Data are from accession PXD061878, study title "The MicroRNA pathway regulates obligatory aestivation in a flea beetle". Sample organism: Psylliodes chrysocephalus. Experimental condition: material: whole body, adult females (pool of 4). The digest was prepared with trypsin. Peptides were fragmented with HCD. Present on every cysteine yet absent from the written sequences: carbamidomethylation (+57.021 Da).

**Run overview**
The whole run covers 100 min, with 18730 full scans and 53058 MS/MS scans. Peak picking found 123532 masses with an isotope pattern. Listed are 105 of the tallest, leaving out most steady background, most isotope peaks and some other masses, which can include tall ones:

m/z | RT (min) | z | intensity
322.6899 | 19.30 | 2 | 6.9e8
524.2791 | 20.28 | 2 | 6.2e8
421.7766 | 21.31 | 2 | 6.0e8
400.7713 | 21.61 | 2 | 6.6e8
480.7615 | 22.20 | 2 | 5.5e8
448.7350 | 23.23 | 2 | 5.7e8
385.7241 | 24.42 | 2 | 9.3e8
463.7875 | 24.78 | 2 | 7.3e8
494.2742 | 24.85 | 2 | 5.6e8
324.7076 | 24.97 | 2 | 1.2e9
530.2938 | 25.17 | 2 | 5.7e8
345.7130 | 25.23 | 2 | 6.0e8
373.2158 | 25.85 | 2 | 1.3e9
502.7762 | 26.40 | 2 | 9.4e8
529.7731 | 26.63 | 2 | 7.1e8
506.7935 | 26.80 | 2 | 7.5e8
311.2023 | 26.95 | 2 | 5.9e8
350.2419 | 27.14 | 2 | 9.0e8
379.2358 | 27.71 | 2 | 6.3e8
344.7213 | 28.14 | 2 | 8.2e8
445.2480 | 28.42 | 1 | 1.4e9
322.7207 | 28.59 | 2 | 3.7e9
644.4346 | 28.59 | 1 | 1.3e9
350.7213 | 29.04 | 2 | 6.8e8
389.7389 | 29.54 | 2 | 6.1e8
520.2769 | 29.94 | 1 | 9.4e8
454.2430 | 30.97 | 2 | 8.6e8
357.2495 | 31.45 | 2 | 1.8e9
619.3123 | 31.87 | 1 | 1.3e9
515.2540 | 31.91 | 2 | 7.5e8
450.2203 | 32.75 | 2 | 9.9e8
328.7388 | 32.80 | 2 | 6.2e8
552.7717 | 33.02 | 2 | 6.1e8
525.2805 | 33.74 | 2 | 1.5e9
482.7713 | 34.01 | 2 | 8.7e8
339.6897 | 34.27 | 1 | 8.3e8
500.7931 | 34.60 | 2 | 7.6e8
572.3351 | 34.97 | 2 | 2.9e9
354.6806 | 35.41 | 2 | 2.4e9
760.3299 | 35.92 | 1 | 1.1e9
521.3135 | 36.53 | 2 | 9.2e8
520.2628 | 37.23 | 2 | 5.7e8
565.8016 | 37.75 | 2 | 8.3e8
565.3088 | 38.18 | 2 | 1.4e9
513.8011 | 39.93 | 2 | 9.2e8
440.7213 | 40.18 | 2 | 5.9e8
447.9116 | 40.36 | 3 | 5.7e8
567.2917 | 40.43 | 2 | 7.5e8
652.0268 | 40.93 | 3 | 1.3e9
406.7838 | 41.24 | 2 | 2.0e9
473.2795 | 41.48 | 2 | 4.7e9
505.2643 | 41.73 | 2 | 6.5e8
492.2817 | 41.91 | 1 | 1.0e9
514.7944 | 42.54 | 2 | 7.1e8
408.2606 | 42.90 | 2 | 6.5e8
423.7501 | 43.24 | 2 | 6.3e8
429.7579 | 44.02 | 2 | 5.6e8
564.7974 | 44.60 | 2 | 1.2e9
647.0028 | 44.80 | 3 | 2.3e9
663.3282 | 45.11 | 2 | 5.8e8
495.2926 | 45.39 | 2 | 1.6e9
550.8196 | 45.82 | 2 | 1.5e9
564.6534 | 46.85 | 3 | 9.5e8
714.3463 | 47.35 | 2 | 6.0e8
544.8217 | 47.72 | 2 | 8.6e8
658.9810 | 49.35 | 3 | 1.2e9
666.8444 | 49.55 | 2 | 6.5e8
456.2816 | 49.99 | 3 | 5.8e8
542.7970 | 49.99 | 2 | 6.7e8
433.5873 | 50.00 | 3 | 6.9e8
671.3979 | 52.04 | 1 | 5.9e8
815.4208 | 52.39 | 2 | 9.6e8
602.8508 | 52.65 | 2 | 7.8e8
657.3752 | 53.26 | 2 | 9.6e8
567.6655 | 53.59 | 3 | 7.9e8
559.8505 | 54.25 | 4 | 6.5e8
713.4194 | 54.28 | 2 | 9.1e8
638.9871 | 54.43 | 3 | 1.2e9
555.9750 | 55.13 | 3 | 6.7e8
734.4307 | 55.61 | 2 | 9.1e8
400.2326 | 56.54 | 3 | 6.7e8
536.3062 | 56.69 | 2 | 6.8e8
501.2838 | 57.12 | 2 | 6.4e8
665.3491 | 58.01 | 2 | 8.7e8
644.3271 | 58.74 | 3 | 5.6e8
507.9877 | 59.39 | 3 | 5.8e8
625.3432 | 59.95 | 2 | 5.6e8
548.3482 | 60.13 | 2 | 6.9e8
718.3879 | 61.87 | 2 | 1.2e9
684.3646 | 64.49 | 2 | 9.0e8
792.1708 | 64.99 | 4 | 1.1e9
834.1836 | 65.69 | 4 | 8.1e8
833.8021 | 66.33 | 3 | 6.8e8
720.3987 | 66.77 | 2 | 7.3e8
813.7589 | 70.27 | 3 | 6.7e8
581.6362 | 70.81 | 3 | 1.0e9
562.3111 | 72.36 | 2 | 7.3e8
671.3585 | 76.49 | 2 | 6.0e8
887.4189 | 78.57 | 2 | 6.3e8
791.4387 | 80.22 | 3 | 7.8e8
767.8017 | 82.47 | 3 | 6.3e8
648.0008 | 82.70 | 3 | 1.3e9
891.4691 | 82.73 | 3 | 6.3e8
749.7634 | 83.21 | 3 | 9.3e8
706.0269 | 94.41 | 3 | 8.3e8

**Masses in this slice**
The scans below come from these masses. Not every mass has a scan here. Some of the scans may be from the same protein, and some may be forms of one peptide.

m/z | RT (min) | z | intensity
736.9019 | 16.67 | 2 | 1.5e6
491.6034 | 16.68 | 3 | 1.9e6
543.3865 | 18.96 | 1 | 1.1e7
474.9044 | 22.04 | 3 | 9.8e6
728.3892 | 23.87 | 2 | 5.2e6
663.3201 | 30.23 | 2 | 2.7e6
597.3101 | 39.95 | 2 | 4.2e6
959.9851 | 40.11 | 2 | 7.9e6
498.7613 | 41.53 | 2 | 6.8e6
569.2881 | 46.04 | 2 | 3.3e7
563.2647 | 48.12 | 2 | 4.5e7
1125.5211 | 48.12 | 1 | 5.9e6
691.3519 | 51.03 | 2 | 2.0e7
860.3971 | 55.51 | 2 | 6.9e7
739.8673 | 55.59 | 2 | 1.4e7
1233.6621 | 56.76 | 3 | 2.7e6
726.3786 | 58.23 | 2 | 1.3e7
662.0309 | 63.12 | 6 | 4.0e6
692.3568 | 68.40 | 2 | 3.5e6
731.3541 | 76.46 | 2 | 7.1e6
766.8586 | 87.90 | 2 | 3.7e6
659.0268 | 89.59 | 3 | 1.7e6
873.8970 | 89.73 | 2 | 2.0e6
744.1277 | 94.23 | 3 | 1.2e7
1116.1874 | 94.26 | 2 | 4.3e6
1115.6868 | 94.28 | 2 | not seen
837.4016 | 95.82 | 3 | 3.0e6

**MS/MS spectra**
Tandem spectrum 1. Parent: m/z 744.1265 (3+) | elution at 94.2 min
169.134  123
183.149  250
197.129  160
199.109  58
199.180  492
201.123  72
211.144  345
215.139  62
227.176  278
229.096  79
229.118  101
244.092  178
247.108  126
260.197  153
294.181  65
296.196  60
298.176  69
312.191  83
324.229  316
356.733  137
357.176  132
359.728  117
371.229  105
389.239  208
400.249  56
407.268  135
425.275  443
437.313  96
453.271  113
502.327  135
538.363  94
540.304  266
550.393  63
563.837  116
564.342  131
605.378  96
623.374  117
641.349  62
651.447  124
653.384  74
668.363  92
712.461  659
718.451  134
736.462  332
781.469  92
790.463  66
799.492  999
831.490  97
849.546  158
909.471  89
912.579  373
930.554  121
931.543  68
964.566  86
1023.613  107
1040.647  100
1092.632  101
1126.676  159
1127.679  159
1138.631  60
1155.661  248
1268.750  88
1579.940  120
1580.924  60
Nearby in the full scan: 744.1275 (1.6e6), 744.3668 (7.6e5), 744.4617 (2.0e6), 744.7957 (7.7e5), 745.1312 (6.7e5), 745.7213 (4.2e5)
Match: LLPLLTPTLLDQLSPLIELK
Estimated probability: 0.99
Not ruled out: none
From: MYND-type domain-containing protein (PSYICH_LOCUS11649, A0A9P0D441)
Explained peaks: 183.149 (int LP-CO) | 197.129 (int LT-H2O) | 199.109 (int TP) | 199.180 (a2) | 201.123 (int LS) | 211.144 (int LP) | 215.139 (int LT) | 227.176 (b2) | 229.118 (int LD) | 244.092 (int DQ) | 260.197 (y2) | 294.181 (int LTP-H2O) | 298.176 (int LSP) | 312.191 (int LTP) | 324.229 (b3) | 356.733 (y6++) | 357.176 (int LDQ) | 371.229 (y3-H2O) | 389.239 (y3) | 400.249 (y7++) | 425.275 (int PLLT) | 437.313 (b4) | 453.271 (int PLIE) | 502.327 (y4) | 540.304 (int PTLLD) | 550.393 (b5) | 623.374 (int PLLTPT) | 651.447 (b6) | 668.363 (int PTLLDQ) | 712.461 (y6) | 790.463 (y14++) | 799.492 (y7) | 849.546 (b8) | 912.579 (y8) | 1023.613 (y9-NH3) | 1040.647 (y9) | 1138.631 (y10-NH3) | 1155.661 (y10) | 1268.750 (y11) | 1579.940 (y14)

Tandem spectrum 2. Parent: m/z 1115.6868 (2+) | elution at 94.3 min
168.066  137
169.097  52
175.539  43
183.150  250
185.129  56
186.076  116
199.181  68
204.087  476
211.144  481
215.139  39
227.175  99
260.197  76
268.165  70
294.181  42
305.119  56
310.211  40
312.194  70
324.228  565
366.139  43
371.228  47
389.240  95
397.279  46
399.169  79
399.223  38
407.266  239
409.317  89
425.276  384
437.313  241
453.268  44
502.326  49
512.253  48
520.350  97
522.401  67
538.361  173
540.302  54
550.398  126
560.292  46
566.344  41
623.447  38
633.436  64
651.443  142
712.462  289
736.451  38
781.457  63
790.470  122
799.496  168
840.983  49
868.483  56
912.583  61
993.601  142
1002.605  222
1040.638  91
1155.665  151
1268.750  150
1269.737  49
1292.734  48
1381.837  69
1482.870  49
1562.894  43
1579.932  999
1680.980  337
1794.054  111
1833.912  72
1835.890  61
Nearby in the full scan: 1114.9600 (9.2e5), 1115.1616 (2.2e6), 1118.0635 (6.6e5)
Same neutral mass as scan 1, in a different charge state and at about the same time. Recurring here: that scan's y6, y7, y8, y9, y10, y11, y14 and y14++.
Match: LLPLLTPTLLDQLSPLIELK
Estimated probability: 0.99
Not ruled out: none
From: MYND-type domain-containing protein (PSYICH_LOCUS11649, A0A9P0D441)
Explained peaks: 183.150 (int LP-CO) | 199.181 (a2) | 211.144 (int LP) | 215.139 (int LT) | 227.175 (b2) | 260.197 (y2) | 294.181 (int LTP-H2O) | 312.194 (int LTP) | 324.228 (b3) | 371.228 (y3-H2O) | 389.240 (y3) | 409.317 (a4) | 425.276 (int PLLT) | 437.313 (b4) | 453.268 (int PLIE) | 502.326 (y4) | 522.401 (a5) | 540.302 (int PTLLD) | 550.398 (b5) | 623.447 (a6) | 633.436 (b6-H2O) | 651.443 (b6) | 712.462 (y6) | 781.457 (y14-H2O++) | 790.470 (y14++) | 799.496 (y7) | 912.583 (y8) | 993.601 (y18-H2O++) | 1002.605 (y18++) | 1040.638 (y9) | 1155.665 (y10) | 1268.750 (y11) | 1381.837 (y12) | 1482.870 (y13) | 1562.894 (y14-NH3) | 1579.932 (y14) | 1680.980 (y15) | 1794.054 (y16)

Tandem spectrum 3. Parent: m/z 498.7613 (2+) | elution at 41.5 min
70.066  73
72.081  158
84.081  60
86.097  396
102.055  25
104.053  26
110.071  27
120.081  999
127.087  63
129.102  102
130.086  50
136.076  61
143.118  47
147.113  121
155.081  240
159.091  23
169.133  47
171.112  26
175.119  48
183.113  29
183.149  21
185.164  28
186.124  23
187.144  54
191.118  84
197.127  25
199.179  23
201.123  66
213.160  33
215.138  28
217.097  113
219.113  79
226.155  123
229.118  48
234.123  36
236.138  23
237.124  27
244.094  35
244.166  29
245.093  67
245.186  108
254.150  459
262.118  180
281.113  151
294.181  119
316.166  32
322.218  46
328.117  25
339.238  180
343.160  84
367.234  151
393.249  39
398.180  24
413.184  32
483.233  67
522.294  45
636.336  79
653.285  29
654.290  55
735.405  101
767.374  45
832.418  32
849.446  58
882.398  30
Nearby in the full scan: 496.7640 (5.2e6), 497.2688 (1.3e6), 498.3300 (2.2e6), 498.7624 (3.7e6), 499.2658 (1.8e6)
Match: FNVNEVFK
Estimated probability: 0.99
Not ruled out: none
From: Alpha-tubulin N-acetyltransferase (PSYICH_LOCUS12028, A0A9P0D1J2)
Explained peaks: 72.081 (imm V) | 84.081 (imm K-NH3) | 102.055 (imm E) | 120.081 (imm F) | 129.102 (y1-H2O) | 130.086 (y1-NH3) | 147.113 (y1) | 234.123 (a2) | 245.093 (b2-NH3) | 262.118 (b2) | 294.181 (y2) | 343.160 (int VNE) | 393.249 (y3) | 522.294 (y4) | 636.336 (y5) | 735.405 (y6) | 832.418 (y7-NH3) | 849.446 (y7)

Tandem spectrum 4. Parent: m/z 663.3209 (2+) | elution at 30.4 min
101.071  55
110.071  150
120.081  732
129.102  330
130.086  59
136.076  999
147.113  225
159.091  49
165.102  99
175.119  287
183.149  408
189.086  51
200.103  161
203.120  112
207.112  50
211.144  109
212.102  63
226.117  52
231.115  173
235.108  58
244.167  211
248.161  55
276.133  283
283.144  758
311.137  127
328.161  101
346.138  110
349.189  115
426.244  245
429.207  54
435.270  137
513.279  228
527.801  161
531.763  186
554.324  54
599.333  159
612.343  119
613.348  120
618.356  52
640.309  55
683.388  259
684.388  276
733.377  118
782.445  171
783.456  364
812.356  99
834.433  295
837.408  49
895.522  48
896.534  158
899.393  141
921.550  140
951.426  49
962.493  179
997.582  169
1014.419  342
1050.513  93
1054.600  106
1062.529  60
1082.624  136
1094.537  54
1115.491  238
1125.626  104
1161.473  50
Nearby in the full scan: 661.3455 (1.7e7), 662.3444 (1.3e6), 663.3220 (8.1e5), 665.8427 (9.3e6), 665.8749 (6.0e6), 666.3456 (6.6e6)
Match: DTFQTDTAISAR
Estimated probability: 0.85
Not ruled out: anything else (0.15)
From: LsmAD domain-containing protein (PSYICH_LOCUS12314, A0A9P0GJA0)
Explained peaks: 101.071 (imm Q) | 120.081 (imm F) | 175.119 (y1) | 189.086 (a2) | 346.138 (b3-H2O) | 618.356 (y6) | 834.433 (y8) | 962.493 (y9)
Probably mixed in: AQQTLVAVSPPGR/2 at m/z 662.37, with 200.103 (b2) | 328.161 (b3) | 426.244 (y4) | 429.207 (b4) | 513.279 (y5) | 612.343 (y6) | 683.388 (y7)

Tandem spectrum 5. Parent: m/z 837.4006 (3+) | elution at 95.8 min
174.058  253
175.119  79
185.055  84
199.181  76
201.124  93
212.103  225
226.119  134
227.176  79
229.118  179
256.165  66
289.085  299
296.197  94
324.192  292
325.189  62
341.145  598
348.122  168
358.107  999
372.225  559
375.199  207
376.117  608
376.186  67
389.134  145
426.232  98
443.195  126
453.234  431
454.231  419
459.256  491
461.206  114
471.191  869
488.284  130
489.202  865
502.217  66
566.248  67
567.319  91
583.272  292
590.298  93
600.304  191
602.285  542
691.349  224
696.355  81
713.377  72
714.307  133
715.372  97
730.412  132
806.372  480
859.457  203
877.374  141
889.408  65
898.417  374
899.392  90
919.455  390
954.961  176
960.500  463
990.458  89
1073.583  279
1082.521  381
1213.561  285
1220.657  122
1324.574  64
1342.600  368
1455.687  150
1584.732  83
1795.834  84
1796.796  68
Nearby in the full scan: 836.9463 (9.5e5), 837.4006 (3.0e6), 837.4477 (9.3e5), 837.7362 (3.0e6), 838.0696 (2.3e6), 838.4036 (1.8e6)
Match: [Acetyl]-MDSILLPNEIEMYIDTMSPQK
Estimated probability: 0.99
Not ruled out: none
From: MYND-type domain-containing protein (PSYICH_LOCUS11649, A0A9P0D441)
Explained peaks: 174.058 (b1) | 199.181 (int IL-CO) | 201.124 (int SI) | 212.103 (int PN) | 226.119 (int PQ) | 227.176 (int IL) | 229.118 (int ID) | 289.085 (b2) | 325.189 (int LPN) | 341.145 (int PNE) | 348.122 (a3) | 358.107 (b3-H2O) | 372.225 (y3) | 376.117 (b3) | 454.231 (int LPNE) | 459.256 (y4) | 461.206 (a4) | 471.191 (b4-H2O) | 489.202 (b4) | 583.272 (int PNEIE) | 590.298 (y5) | 602.285 (b5) | 691.349 (y6) | 715.372 (b6) | 806.372 (y7) | 889.408 (y15-H2O++) | 898.417 (y15++) | 919.455 (y8) | 954.961 (y16++) | 1082.521 (y9) | 1213.561 (y10) | 1342.600 (y11) | 1455.687 (y12) | 1584.732 (y13) | 1795.834 (y15)

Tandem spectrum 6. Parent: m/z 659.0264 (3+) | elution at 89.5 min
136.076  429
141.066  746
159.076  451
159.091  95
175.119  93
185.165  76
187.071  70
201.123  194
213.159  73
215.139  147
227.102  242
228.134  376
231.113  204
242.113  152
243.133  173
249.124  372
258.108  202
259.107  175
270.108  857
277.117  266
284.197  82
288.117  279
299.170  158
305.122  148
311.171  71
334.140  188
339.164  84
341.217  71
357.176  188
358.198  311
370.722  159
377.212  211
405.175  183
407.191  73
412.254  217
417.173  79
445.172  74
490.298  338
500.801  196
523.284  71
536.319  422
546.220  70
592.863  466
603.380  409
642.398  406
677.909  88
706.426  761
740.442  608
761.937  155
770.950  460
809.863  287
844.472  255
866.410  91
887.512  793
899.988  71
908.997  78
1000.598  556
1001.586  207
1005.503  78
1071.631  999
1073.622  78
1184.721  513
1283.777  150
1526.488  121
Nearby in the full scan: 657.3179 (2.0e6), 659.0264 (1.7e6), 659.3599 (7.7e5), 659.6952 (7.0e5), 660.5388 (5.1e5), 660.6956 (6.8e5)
Match: GTEFEGAVIALFHLLTTR
Estimated probability: 0.99
Not ruled out: none
From: Translocon Sec61/SecY plug domain-containing protein (PSYICH_LOCUS3357, A0A9P0CQ64)
Explained peaks: 141.066 (b2-H2O) | 159.076 (b2) | 175.119 (y1) | 185.165 (int VI-CO) | 187.071 (int EG) | 213.159 (int VI) | 215.139 (int LT) | 228.134 (int GAV) | 249.124 (int EF-CO) | 258.108 (int EGA) | 259.107 (int EF-H2O) | 270.108 (b3-H2O) | 277.117 (int EF) | 284.197 (int AVI) | 288.117 (b3) | 334.140 (int FEG) | 341.217 (int GAVI) | 357.176 (int EGAV) | 370.722 (y6++) | 377.212 (y3) | 405.175 (int FEGA) | 417.173 (b4-H2O) | 490.298 (y4) | 500.801 (y8++) | 536.319 (y9++) | 546.220 (b5-H2O) | 592.863 (y10++) | 603.380 (y5) | 642.398 (y11++) | 677.909 (y12++) | 706.426 (y13++) | 740.442 (y6) | 761.937 (y14-H2O++) | 770.950 (y14++) | 844.472 (y15++) | 887.512 (y7) | 899.988 (y16-H2O++) | 908.997 (y16++) | 1000.598 (y8) | 1071.631 (y9) | 1184.721 (y10) | 1283.777 (y11)

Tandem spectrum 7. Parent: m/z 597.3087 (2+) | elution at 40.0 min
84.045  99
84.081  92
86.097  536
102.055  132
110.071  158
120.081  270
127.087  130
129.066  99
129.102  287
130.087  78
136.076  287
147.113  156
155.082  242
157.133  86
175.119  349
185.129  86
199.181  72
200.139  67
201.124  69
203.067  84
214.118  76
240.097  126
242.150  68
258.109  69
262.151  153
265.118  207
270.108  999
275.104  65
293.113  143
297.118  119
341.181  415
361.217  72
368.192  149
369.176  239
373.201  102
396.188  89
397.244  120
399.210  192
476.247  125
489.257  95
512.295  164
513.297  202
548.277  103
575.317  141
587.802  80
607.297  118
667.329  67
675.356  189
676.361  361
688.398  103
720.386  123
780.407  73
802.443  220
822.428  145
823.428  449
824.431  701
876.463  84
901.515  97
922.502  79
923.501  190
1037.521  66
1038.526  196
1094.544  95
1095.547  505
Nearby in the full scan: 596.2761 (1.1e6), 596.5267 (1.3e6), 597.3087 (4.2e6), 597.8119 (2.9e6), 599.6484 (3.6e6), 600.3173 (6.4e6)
Match: EYVNLVDSVR
Estimated probability: 0.90
Not ruled out: none
From: Protein pelota homolog (PSYICH_LOCUS4057, A0A9P0CQV7)
Explained peaks: 84.045 (imm E-H2O) | 86.097 (imm L/I) | 102.055 (a1) | 136.076 (imm Y) | 175.119 (y1) | 265.118 (a2) | 275.104 (b2-H2O) | 293.113 (b2) | 361.217 (y3) | 476.247 (y4) | 575.317 (y5) | 688.398 (y6) | 802.443 (y7) | 901.515 (y8)

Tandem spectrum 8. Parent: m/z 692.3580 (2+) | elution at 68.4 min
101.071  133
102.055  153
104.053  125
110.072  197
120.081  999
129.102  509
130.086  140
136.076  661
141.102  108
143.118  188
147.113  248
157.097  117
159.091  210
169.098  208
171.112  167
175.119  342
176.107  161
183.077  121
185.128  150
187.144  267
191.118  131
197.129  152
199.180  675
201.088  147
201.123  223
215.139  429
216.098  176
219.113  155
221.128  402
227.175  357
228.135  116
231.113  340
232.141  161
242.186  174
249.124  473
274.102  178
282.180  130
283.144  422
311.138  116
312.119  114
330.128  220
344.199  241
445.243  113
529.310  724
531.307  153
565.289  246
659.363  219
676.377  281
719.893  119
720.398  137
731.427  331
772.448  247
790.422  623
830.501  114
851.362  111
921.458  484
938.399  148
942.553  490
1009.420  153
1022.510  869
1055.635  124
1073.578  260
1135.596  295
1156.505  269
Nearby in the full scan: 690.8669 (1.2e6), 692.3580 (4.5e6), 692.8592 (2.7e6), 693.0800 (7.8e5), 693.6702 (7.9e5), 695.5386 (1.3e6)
Match: FYDQVMQAILR
Estimated probability: 0.90
Not ruled out: none
From: Protein pelota homolog (PSYICH_LOCUS4057, A0A9P0CQV7)
Explained peaks: 101.071 (imm Q) | 104.053 (imm M) | 120.081 (imm F) | 136.076 (imm Y) | 175.119 (y1) | 283.144 (a2) | 311.138 (b2) | 731.427 (y6) | 830.501 (y7) | 1073.578 (y9)

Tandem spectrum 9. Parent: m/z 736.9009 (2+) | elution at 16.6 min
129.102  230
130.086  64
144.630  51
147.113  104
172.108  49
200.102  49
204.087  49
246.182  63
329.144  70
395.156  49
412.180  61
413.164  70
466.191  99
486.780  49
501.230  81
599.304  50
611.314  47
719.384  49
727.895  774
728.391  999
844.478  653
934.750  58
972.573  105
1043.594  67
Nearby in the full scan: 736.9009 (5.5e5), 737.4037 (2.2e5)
Match: QAETAKPLSTEAVK
Estimated probability: 0.99
Not ruled out: none
From: Glycogenin (PSYICH_LOCUS4187, A0A9P0CGW5)
Explained peaks: 129.102 (y1-H2O) | 130.086 (y1-NH3) | 147.113 (y1) | 172.108 (a2) | 200.102 (b2) | 246.182 (y2) | 329.144 (b3) | 412.180 (b4-H2O) | 413.164 (b4-NH3) | 486.780 (y9++) | 501.230 (b5) | 599.304 (int PLSTEA) | 611.314 (b6-H2O) | 727.895 (precursor-H2O++) | 728.391 (precursor-NH3++) | 844.478 (y8) | 972.573 (y9) | 1043.594 (y10)

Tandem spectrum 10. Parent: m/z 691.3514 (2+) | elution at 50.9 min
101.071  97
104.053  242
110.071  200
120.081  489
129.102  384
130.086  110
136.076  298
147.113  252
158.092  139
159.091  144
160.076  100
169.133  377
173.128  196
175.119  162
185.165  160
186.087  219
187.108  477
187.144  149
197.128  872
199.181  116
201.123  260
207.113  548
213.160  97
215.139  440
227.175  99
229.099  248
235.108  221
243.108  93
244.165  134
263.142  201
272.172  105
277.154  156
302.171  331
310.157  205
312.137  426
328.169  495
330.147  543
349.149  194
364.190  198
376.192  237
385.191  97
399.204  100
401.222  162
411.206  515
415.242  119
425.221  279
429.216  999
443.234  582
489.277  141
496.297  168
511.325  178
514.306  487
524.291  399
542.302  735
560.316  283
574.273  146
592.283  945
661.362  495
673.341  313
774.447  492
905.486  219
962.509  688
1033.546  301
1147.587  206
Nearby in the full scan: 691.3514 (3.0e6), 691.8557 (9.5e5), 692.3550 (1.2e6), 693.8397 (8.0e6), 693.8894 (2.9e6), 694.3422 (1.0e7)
Match: SFNAGMLTALSNR
Estimated probability: 0.99
Not ruled out: none
From: NADH-ubiquinone oxidoreductase chain 5 (nad5, A0A3G1GS76)
Explained peaks: 104.053 (imm M) | 120.081 (imm F) | 158.092 (y1-NH3) | 175.119 (y1) | 207.113 (a2) | 235.108 (b2) | 243.108 (int NAG) | 349.149 (b3) | 376.192 (y3) | 489.277 (y4) | 542.302 (y5-H2O) | 560.316 (y5) | 661.362 (y6) | 774.447 (y7) | 905.486 (y8) | 962.509 (y9) | 1033.546 (y10) | 1147.587 (y11)

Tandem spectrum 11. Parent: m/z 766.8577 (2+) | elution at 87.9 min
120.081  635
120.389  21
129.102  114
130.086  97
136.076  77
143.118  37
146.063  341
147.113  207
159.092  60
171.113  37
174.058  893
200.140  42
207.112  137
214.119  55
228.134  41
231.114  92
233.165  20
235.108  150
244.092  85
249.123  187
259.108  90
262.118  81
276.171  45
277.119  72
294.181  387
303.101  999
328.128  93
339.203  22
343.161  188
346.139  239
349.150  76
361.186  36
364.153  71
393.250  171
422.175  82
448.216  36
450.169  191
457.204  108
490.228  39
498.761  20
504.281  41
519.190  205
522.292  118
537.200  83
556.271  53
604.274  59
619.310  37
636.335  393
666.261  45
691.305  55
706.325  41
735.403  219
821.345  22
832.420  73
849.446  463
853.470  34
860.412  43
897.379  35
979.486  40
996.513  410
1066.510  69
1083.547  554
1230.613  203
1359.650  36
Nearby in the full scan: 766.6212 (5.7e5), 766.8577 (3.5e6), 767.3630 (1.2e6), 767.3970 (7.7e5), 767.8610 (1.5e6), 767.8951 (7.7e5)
Against scan 3, this peptide measures about 536.19 Da heavier. Recurring here: scan 3's y1, y2, y3, y4, y5, y6 and y7.
Match: [Acetyl]-MEFSFNVNEVFK
Estimated probability: 0.99
Not ruled out: none
From: Alpha-tubulin N-acetyltransferase (PSYICH_LOCUS12028, A0A9P0D1J2)
Explained peaks: 120.081 (imm F) | 129.102 (y1-H2O) | 130.086 (y1-NH3) | 146.063 (a1) | 147.113 (y1) | 174.058 (b1) | 207.112 (int FS-CO) | 214.119 (int NV) | 235.108 (int FS) | 244.092 (int NE) | 249.123 (int EF-CO) | 259.108 (int EF-H2O) | 262.118 (int FN) | 276.171 (y2-H2O) | 277.119 (int EF) | 294.181 (y2) | 303.101 (b2) | 343.161 (int VNE) | 346.139 (int EFS-H2O) | 349.150 (int SFN) | 361.186 (int FNV) | 364.153 (int EFS) | 393.250 (y3) | 422.175 (a3) | 448.216 (int SFNV) | 450.169 (b3) | 457.204 (int NVNE) | 490.228 (int NEVF) | 498.761 (y8++) | 504.281 (y4-H2O) | 519.190 (b4-H2O) | 522.292 (y4) | 537.200 (b4) | 619.310 (y5-NH3) | 636.335 (y5) | 666.261 (b5-H2O) | 735.403 (y6) | 832.420 (y7-NH3) | 849.446 (y7) | 897.379 (b7) | 979.486 (y8-NH3) | 996.513 (y8) | 1066.510 (y9-NH3) | 1083.547 (y9) | 1230.613 (y10) | 1359.650 (y11)

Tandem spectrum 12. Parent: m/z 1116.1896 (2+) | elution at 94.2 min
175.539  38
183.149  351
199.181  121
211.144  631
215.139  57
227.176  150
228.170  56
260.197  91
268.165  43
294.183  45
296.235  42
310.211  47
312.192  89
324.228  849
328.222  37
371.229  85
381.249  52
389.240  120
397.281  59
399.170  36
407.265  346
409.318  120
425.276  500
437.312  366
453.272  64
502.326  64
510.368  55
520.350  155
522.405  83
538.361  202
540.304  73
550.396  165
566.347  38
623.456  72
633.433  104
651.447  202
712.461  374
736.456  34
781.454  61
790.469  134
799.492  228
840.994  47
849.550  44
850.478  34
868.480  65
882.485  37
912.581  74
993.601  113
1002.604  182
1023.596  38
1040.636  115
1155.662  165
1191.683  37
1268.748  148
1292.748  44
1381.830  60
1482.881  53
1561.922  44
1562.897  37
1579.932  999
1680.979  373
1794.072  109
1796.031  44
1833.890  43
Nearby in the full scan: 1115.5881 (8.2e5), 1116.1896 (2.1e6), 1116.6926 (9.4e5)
Match: LLPLLTPTLLDQLSPLIELK isolated at M+1
Estimated probability: 0.99
Not ruled out: none
From: MYND-type domain-containing protein (PSYICH_LOCUS11649, A0A9P0D441)
Explained peaks: 183.149 (int LP-CO) | 199.181 (a2) | 211.144 (int LP) | 215.139 (int LT) | 227.176 (b2) | 260.197 (y2) | 294.183 (int LTP-H2O) | 296.235 (a3) | 310.211 (int LLT-H2O) | 312.192 (int LTP) | 324.228 (b3) | 328.222 (int LLT) | 371.229 (y3-H2O) | 389.240 (y3) | 409.318 (a4) | 425.276 (int PLLT) | 437.312 (b4) | 453.272 (int PLIE) | 502.326 (y4) | 522.405 (a5) | 540.304 (int PTLLD) | 550.396 (b5) | 633.433 (b6-H2O) | 651.447 (b6) | 712.461 (y6) | 790.469 (y14++) | 799.492 (y7) | 840.994 (y15++) | 849.550 (b8) | 912.581 (y8) | 993.601 (y18-H2O++) | 1002.604 (y18++) | 1040.636 (y9) | 1155.662 (y10) | 1268.748 (y11) | 1381.830 (y12) | 1482.881 (y13) | 1561.922 (y14-H2O) | 1562.897 (y14-NH3) | 1579.932 (y14) | 1680.979 (y15) | 1794.072 (y16)

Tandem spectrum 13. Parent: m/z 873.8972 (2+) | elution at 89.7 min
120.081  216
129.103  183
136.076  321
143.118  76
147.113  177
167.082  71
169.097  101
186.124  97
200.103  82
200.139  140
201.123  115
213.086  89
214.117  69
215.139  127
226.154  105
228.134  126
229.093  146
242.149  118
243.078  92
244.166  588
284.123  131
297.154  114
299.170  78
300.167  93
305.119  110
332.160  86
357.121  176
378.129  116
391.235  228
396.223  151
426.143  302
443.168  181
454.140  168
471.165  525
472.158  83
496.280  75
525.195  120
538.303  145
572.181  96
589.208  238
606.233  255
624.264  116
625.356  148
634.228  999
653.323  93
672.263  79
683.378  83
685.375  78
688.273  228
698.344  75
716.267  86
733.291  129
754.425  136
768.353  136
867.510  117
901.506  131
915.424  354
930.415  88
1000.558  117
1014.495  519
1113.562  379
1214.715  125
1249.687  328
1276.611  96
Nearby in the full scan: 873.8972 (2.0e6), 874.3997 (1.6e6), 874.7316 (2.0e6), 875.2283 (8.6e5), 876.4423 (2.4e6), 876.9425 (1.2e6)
Match: [Gln->pyro-Glu]-QMNNYVVFDDFFPK
Estimated probability: 0.99
Not ruled out: none
From: Alpha-tubulin N-acetyltransferase (PSYICH_LOCUS12028, A0A9P0D1J2)
Explained peaks: 120.081 (imm F) | 129.103 (y1-H2O) | 136.076 (imm Y) | 147.113 (y1) | 226.154 (y2-H2O) | 229.093 (int NN) | 243.078 (b2) | 244.166 (y2) | 357.121 (b3) | 378.129 (int FDD) | 391.235 (y3) | 443.168 (a4) | 454.140 (b4-NH3) | 471.165 (b4) | 525.195 (int FDDF) | 538.303 (y4) | 606.233 (a5) | 634.228 (b5) | 653.323 (y5) | 716.267 (b6-NH3) | 733.291 (b6) | 768.353 (y6) | 915.424 (y7) | 1014.495 (y8) | 1113.562 (y9) | 1276.611 (y10)

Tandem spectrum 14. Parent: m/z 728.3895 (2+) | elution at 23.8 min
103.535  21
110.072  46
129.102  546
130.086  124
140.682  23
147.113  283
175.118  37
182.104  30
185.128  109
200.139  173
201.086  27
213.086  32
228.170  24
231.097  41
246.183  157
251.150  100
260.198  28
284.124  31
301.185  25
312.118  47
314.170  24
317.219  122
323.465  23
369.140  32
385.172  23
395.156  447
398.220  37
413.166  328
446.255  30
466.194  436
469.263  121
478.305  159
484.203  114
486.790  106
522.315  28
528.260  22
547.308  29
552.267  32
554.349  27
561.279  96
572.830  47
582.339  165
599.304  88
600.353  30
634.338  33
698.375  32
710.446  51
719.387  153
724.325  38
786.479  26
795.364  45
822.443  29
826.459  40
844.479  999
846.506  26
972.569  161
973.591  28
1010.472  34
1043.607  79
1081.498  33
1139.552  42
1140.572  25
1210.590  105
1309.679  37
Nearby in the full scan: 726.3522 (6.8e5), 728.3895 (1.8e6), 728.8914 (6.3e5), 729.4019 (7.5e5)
Against scan 9, the neutral mass is about 17.02 Da lighter. Shared peaks include scan 9's y1, y2, y8, y9, y9++ and y10. Shifted by that mass: scan 9's b3 to 312.118, b5 to 484.203.
Match: [Gln->pyro-Glu]-QAETAKPLSTEAVK
Estimated probability: 0.99
Not ruled out: none
From: Glycogenin (PSYICH_LOCUS4187, A0A9P0CGW5)
Explained peaks: 129.102 (y1-H2O) | 130.086 (y1-NH3) | 147.113 (y1) | 200.139 (int AK) | 201.086 (int AE) | 213.086 (int ET-H2O) | 228.170 (y2-H2O) | 231.097 (int ET) | 246.183 (y2) | 284.124 (a3) | 301.185 (int TAK) | 312.118 (b3) | 317.219 (y3) | 385.172 (a4) | 395.156 (b4-H2O) | 413.166 (b4) | 446.255 (y4) | 466.194 (b5-H2O) | 484.203 (b5) | 486.790 (y9++) | 522.315 (y10++) | 547.308 (y5) | 561.279 (b11-H2O++) | 572.830 (y11++) | 599.304 (int PLSTEA) | 634.338 (y6) | 719.387 (precursor-H2O++) | 822.443 (b8) | 826.459 (y8-H2O) | 844.479 (y8) | 972.569 (y9) | 1043.607 (y10) | 1139.552 (b11) | 1210.590 (b12) | 1309.679 (b13)

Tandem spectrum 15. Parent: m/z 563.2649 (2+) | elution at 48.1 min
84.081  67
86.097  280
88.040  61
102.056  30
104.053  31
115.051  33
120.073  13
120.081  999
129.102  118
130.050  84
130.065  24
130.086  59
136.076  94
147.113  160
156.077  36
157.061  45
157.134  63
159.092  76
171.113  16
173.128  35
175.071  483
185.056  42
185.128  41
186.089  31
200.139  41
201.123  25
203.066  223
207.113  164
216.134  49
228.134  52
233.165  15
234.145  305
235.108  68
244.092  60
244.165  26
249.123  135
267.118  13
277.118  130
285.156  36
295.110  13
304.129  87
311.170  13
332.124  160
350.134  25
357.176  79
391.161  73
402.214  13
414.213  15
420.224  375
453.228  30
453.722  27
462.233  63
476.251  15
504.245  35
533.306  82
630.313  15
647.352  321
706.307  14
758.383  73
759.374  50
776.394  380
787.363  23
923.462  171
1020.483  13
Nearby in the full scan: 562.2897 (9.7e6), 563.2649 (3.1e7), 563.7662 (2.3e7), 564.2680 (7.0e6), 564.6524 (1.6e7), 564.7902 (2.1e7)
Match: DSFENIWSK
Estimated probability: 0.99
Not ruled out: none
From: Glycogenin (PSYICH_LOCUS4187, A0A9P0CGW5)
Explained peaks: 84.081 (imm K-NH3) | 86.097 (imm L/I) | 88.040 (a1) | 102.056 (imm E) | 120.081 (imm F) | 129.102 (y1-H2O) | 130.086 (y1-NH3) | 147.113 (y1) | 159.092 (imm W) | 175.071 (a2) | 185.056 (b2-H2O) | 200.139 (int NI-CO) | 203.066 (b2) | 207.113 (int SF-CO) | 216.134 (y2-H2O) | 228.134 (int NI) | 234.145 (y2) | 235.108 (int SF) | 244.092 (int EN) | 249.123 (int FE-CO) | 277.118 (int FE) | 332.124 (b3-H2O) | 350.134 (b3) | 357.176 (int ENI) | 391.161 (int FEN) | 402.214 (y3-H2O) | 414.213 (int NIW) | 420.224 (y3) | 453.228 (y7-H2O++) | 453.722 (y7-NH3++) | 462.233 (y7++) | 504.245 (int FENI) | 533.306 (y4) | 647.352 (y5) | 706.307 (b6) | 758.383 (y6-H2O) | 759.374 (y6-NH3) | 776.394 (y6) | 923.462 (y7)

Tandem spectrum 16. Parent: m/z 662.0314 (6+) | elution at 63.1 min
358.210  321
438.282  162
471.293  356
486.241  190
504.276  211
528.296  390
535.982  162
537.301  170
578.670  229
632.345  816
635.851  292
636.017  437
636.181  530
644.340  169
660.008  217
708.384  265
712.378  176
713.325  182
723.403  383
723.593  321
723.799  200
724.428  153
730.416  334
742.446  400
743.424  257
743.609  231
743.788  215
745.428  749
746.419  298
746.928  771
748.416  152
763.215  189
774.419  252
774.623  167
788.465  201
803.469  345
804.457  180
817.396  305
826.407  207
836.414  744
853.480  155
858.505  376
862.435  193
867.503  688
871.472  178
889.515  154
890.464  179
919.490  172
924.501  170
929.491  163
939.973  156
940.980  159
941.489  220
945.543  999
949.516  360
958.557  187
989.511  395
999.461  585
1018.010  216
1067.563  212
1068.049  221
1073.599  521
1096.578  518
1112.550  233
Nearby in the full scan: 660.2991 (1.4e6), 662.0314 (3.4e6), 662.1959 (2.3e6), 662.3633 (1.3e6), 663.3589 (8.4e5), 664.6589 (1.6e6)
Match: no confident match

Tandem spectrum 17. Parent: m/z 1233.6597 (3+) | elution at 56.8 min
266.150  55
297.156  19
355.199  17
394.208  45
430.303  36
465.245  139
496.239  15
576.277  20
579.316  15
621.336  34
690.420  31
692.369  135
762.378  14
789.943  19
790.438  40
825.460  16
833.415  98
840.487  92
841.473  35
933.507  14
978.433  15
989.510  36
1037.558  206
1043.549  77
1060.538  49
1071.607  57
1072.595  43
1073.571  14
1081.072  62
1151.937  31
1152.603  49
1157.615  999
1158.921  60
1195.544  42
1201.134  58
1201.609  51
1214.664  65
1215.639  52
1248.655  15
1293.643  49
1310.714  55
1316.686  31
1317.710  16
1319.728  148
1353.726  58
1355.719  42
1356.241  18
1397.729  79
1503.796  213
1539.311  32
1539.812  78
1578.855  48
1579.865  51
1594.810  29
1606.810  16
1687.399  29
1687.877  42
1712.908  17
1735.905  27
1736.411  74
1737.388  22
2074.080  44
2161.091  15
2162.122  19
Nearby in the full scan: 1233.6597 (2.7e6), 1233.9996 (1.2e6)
Match: VQPPAQAPEAAPLPAVSPPTEAPKPVESTPPSEGLIK isolated at M+1
Estimated probability: 0.90
Not ruled out: none
From: Glycogenin (PSYICH_LOCUS4187, A0A9P0CGW5)
Explained peaks: 266.150 (int PPA) | 297.156 (int PAQ) | 355.199 (int PAVS) | 394.208 (int QPPA) | 430.303 (y4) | 465.245 (int PPAQA) | 496.239 (int PPTEA) | 579.316 (y11++) | 621.336 (b6) | 692.369 (b7) | 789.943 (y15++) | 790.438 (y15++ M+1) | 825.460 (y16++) | 840.487 (y8) | 989.510 (b10) | 1037.558 (y20++) | 1060.538 (b11) | 1081.072 (y21++) | 1157.615 (b12) | 1214.664 (y24++) | 1310.714 (y26-H2O++) | 1319.728 (y26++) | 1353.726 (y13) | 1503.796 (y30++) | 1539.311 (y31++) | 1539.812 (y31++ M+1) | 1578.855 (y15) | 1579.865 (y15 M+1) | 1594.810 (y32-NH3++) | 1687.399 (y34++) | 1735.905 (y35++) | 1736.411 (y35++ M+1) | 2074.080 (y20)

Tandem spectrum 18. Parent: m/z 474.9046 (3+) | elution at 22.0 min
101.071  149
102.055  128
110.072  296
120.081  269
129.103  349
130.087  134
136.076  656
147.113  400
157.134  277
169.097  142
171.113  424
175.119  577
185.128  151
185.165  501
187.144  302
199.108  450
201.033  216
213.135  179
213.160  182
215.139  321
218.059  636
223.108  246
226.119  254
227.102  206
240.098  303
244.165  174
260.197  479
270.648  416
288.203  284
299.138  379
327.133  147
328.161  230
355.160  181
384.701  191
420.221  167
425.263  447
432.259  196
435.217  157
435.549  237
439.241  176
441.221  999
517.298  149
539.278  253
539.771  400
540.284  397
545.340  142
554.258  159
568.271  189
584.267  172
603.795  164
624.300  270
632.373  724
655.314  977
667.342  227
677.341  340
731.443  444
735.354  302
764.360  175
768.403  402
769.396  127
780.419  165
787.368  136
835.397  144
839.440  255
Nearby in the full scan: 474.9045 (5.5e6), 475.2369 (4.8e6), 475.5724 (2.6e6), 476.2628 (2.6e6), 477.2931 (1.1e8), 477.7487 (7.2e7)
Match: TPEQQALDDHLR
Estimated probability: 0.99
Not ruled out: none
From: Glycogenin (PSYICH_LOCUS4187, A0A9P0CGW5)
Explained peaks: 101.071 (imm Q) | 102.055 (imm E) | 110.072 (imm H) | 171.113 (a2) | 175.119 (y1) | 199.108 (b2) | 213.135 (y3++) | 270.648 (y4++) | 288.203 (y2) | 328.161 (y5++) | 355.160 (int PEQ) | 384.701 (y6++) | 420.221 (y7++) | 425.263 (y3) | 441.221 (y11+++) | 539.278 (y9-H2O++) | 539.771 (y9-NH3++) | 540.284 (y4) | 554.258 (int PEQQA) | 584.267 (b5) | 603.795 (y10-H2O++) | 655.314 (b6) | 667.342 (int PEQQAL) | 839.440 (y7)

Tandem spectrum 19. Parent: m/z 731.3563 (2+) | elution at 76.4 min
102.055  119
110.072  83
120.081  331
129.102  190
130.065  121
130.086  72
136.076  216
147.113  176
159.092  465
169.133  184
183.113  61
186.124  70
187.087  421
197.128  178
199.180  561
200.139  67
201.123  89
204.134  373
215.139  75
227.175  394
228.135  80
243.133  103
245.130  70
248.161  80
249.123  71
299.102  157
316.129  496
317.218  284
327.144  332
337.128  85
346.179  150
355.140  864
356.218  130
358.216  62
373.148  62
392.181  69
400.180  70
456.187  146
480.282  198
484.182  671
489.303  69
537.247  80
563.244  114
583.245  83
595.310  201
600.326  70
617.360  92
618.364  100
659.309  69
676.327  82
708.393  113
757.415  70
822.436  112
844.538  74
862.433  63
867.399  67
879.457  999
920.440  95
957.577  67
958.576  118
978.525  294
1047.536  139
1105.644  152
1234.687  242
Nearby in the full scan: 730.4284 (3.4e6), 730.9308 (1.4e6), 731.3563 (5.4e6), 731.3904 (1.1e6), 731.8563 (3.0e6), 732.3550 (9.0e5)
Match: [Gln->pyro-Glu]-QGWEVGNIDYLGK
Estimated probability: 0.99
Not ruled out: none
From: Glycogenin (PSYICH_LOCUS4187, A0A9P0CGW5)
Explained peaks: 102.055 (imm E) | 129.102 (y1-H2O) | 130.086 (y1-NH3) | 136.076 (imm Y) | 147.113 (y1) | 159.092 (imm W) | 186.124 (y2-H2O) | 200.139 (int NI-CO) | 204.134 (y2) | 228.135 (int NI) | 316.129 (int WE) | 317.218 (y3) | 327.144 (a3) | 337.128 (b3-H2O) | 355.140 (b3) | 373.148 (int GWE) | 392.181 (int IDY) | 400.180 (int EVGN) | 456.187 (a4) | 480.282 (y4) | 484.182 (b4) | 583.245 (b5) | 595.310 (y5) | 708.393 (y6) | 822.436 (y7) | 862.433 (y8-NH3) | 867.399 (b8) | 879.457 (y8) | 978.525 (y9)
Probably mixed in: ILEFNLLQQLTK/2 at m/z 730.43, with 227.175 (b2) | 248.161 (y2) | 356.218 (b3) | 489.303 (y4) | 617.360 (y5) | 957.577 (y8)

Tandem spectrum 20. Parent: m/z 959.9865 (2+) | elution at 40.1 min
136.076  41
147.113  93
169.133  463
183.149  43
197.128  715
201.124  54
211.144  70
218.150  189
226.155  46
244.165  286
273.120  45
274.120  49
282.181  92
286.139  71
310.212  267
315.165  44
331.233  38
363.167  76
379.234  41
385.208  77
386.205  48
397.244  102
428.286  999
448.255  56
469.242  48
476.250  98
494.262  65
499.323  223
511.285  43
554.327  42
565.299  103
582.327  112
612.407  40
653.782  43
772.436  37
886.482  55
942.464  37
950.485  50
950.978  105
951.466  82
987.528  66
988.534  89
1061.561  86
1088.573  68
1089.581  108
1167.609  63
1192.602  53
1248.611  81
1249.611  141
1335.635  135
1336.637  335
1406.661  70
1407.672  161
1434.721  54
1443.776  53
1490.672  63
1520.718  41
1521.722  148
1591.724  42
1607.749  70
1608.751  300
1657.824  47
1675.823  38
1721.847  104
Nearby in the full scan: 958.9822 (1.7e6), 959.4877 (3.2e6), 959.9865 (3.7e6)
Match: VGEVVNQMGSASAAAQGLTK isolated at M+1
Estimated probability: 0.65
Not ruled out: anything else (0.35)
From: Alpha-tubulin N-acetyltransferase (PSYICH_LOCUS12028, A0A9P0D1J2), if the peptide is right
Explained peaks: 147.113 (y1) | 286.139 (b3) | 385.208 (b4) | 494.262 (y11-NH3++) | 950.485 (precursor-H2O++) | 950.978 (precursor-NH3++) | 1061.561 (y12) | 1192.602 (y13)

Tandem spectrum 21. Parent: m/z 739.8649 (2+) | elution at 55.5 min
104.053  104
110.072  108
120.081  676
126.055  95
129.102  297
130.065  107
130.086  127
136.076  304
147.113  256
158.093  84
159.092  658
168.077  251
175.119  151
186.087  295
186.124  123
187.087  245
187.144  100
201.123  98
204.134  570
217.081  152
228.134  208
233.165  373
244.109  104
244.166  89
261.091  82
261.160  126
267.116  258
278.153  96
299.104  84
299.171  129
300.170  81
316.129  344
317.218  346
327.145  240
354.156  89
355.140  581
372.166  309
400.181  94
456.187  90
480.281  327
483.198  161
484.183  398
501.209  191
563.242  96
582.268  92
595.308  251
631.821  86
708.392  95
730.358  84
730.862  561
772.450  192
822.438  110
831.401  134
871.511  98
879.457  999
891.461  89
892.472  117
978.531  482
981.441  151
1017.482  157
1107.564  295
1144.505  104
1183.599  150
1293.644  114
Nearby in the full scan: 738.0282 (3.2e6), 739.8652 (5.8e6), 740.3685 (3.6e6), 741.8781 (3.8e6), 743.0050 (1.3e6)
Relative to scan 19, the neutral mass is about 17.02 Da heavier. Recurring here: scan 19's y2, y3, y4, y5, y6, y7, y8 and y9. Moved by the same mass: scan 19's b3 to 372.166, b4 to 501.209.
Match: QGWEVGNIDYLGK
Estimated probability: 0.99
Not ruled out: none
From: Glycogenin (PSYICH_LOCUS4187, A0A9P0CGW5)
Explained peaks: 129.102 (y1-H2O) | 130.086 (y1-NH3) | 136.076 (imm Y) | 147.113 (y1) | 158.093 (a2) | 159.092 (imm W) | 168.077 (b2-H2O) | 186.087 (b2) | 186.124 (y2-H2O) | 204.134 (y2) | 228.134 (int NI) | 244.109 (int GW) | 316.129 (int WE) | 317.218 (y3) | 354.156 (b3-H2O) | 355.140 (b3-NH3) | 372.166 (b3) | 400.181 (int EVGN) | 480.281 (y4) | 483.198 (b4-H2O) | 484.183 (b4-NH3) | 501.209 (b4) | 582.268 (b5-H2O) | 595.308 (y5) | 708.392 (y6) | 730.862 (precursor-H2O++) | 822.438 (y7) | 879.457 (y8) | 978.531 (y9) | 981.441 (b9-H2O) | 1107.564 (y10) | 1144.505 (b10-H2O) | 1293.644 (y11)

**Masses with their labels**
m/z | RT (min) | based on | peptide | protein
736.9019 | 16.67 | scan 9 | QAETAKPLSTEAVK | Glycogenin (A0A9P0CGW5)
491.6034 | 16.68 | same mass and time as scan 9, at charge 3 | QAETAKPLSTEAVK | Glycogenin (A0A9P0CGW5)
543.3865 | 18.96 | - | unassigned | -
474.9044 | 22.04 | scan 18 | TPEQQALDDHLR | Glycogenin (A0A9P0CGW5)
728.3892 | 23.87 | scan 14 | [Gln->pyro-Glu]-QAETAKPLSTEAVK | Glycogenin (A0A9P0CGW5)
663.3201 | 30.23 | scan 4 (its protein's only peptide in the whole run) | DTFQTDTAISAR | LsmAD domain-containing protein (A0A9P0GJA0) (rests on one peptide)
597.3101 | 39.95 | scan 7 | EYVNLVDSVR | Protein pelota homolog (A0A9P0CQV7)
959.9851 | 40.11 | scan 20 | VGEVVNQMGSASAAAQGLTK isolated at M+1 (uncertain) | Alpha-tubulin N-acetyltransferase (A0A9P0D1J2), if the peptide is right
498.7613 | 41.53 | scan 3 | FNVNEVFK | Alpha-tubulin N-acetyltransferase (A0A9P0D1J2)
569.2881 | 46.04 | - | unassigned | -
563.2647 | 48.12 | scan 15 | DSFENIWSK | Glycogenin (A0A9P0CGW5)
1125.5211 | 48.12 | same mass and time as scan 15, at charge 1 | DSFENIWSK | Glycogenin (A0A9P0CGW5)
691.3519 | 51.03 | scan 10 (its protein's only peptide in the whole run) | SFNAGMLTALSNR | nad5 (rests on one peptide)
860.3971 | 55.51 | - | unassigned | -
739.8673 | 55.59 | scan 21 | QGWEVGNIDYLGK | Glycogenin (A0A9P0CGW5)
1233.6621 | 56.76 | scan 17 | VQPPAQAPEAAPLPAVSPPTEAPKPVESTPPSEGLIK isolated at M+1 | Glycogenin (A0A9P0CGW5)
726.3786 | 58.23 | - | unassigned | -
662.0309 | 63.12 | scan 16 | unassigned | -
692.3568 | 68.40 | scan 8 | FYDQVMQAILR | Protein pelota homolog (A0A9P0CQV7)
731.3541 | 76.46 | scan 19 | [Gln->pyro-Glu]-QGWEVGNIDYLGK | Glycogenin (A0A9P0CGW5)
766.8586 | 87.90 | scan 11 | [Acetyl]-MEFSFNVNEVFK | Alpha-tubulin N-acetyltransferase (A0A9P0D1J2)
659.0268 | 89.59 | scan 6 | GTEFEGAVIALFHLLTTR | Translocon Sec61/SecY plug domain-containing protein (A0A9P0CQ64)
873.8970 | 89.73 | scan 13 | [Gln->pyro-Glu]-QMNNYVVFDDFFPK | Alpha-tubulin N-acetyltransferase (A0A9P0D1J2)
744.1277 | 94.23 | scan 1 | LLPLLTPTLLDQLSPLIELK | MYND-type domain-containing protein (A0A9P0D441)
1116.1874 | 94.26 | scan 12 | LLPLLTPTLLDQLSPLIELK isolated at M+1 | MYND-type domain-containing protein (A0A9P0D441)
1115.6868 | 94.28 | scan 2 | LLPLLTPTLLDQLSPLIELK | MYND-type domain-containing protein (A0A9P0D441)
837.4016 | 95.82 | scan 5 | [Acetyl]-MDSILLPNEIEMYIDTMSPQK | MYND-type domain-containing protein (A0A9P0D441)

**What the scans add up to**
- Scans 1, 2, 5 and 12: 2 peptides of MYND-type domain-containing protein (PSYICH_LOCUS11649, A0A9P0D441). These scans cover residues 1-21 and 276-295 of its 419 residues.
- Scans 3, 11 and 13: 3 peptides of Alpha-tubulin N-acetyltransferase (PSYICH_LOCUS12028, A0A9P0D1J2). These scans cover residues 1-12 and 176-189 of its 862 residues. Scan 20 may belong here too.
- Scans 7 and 8: 2 peptides of Protein pelota homolog (PSYICH_LOCUS4057, A0A9P0CQV7). These scans cover residues 185-195 and 328-337 of its 383 residues.
- Scans 9, 14, 15, 17, 18, 19 and 21: 5 peptides of Glycogenin (PSYICH_LOCUS4187, A0A9P0CGW5). These scans cover residues 437-448, 450-471, 483-519 and 823-836 of its 969 residues.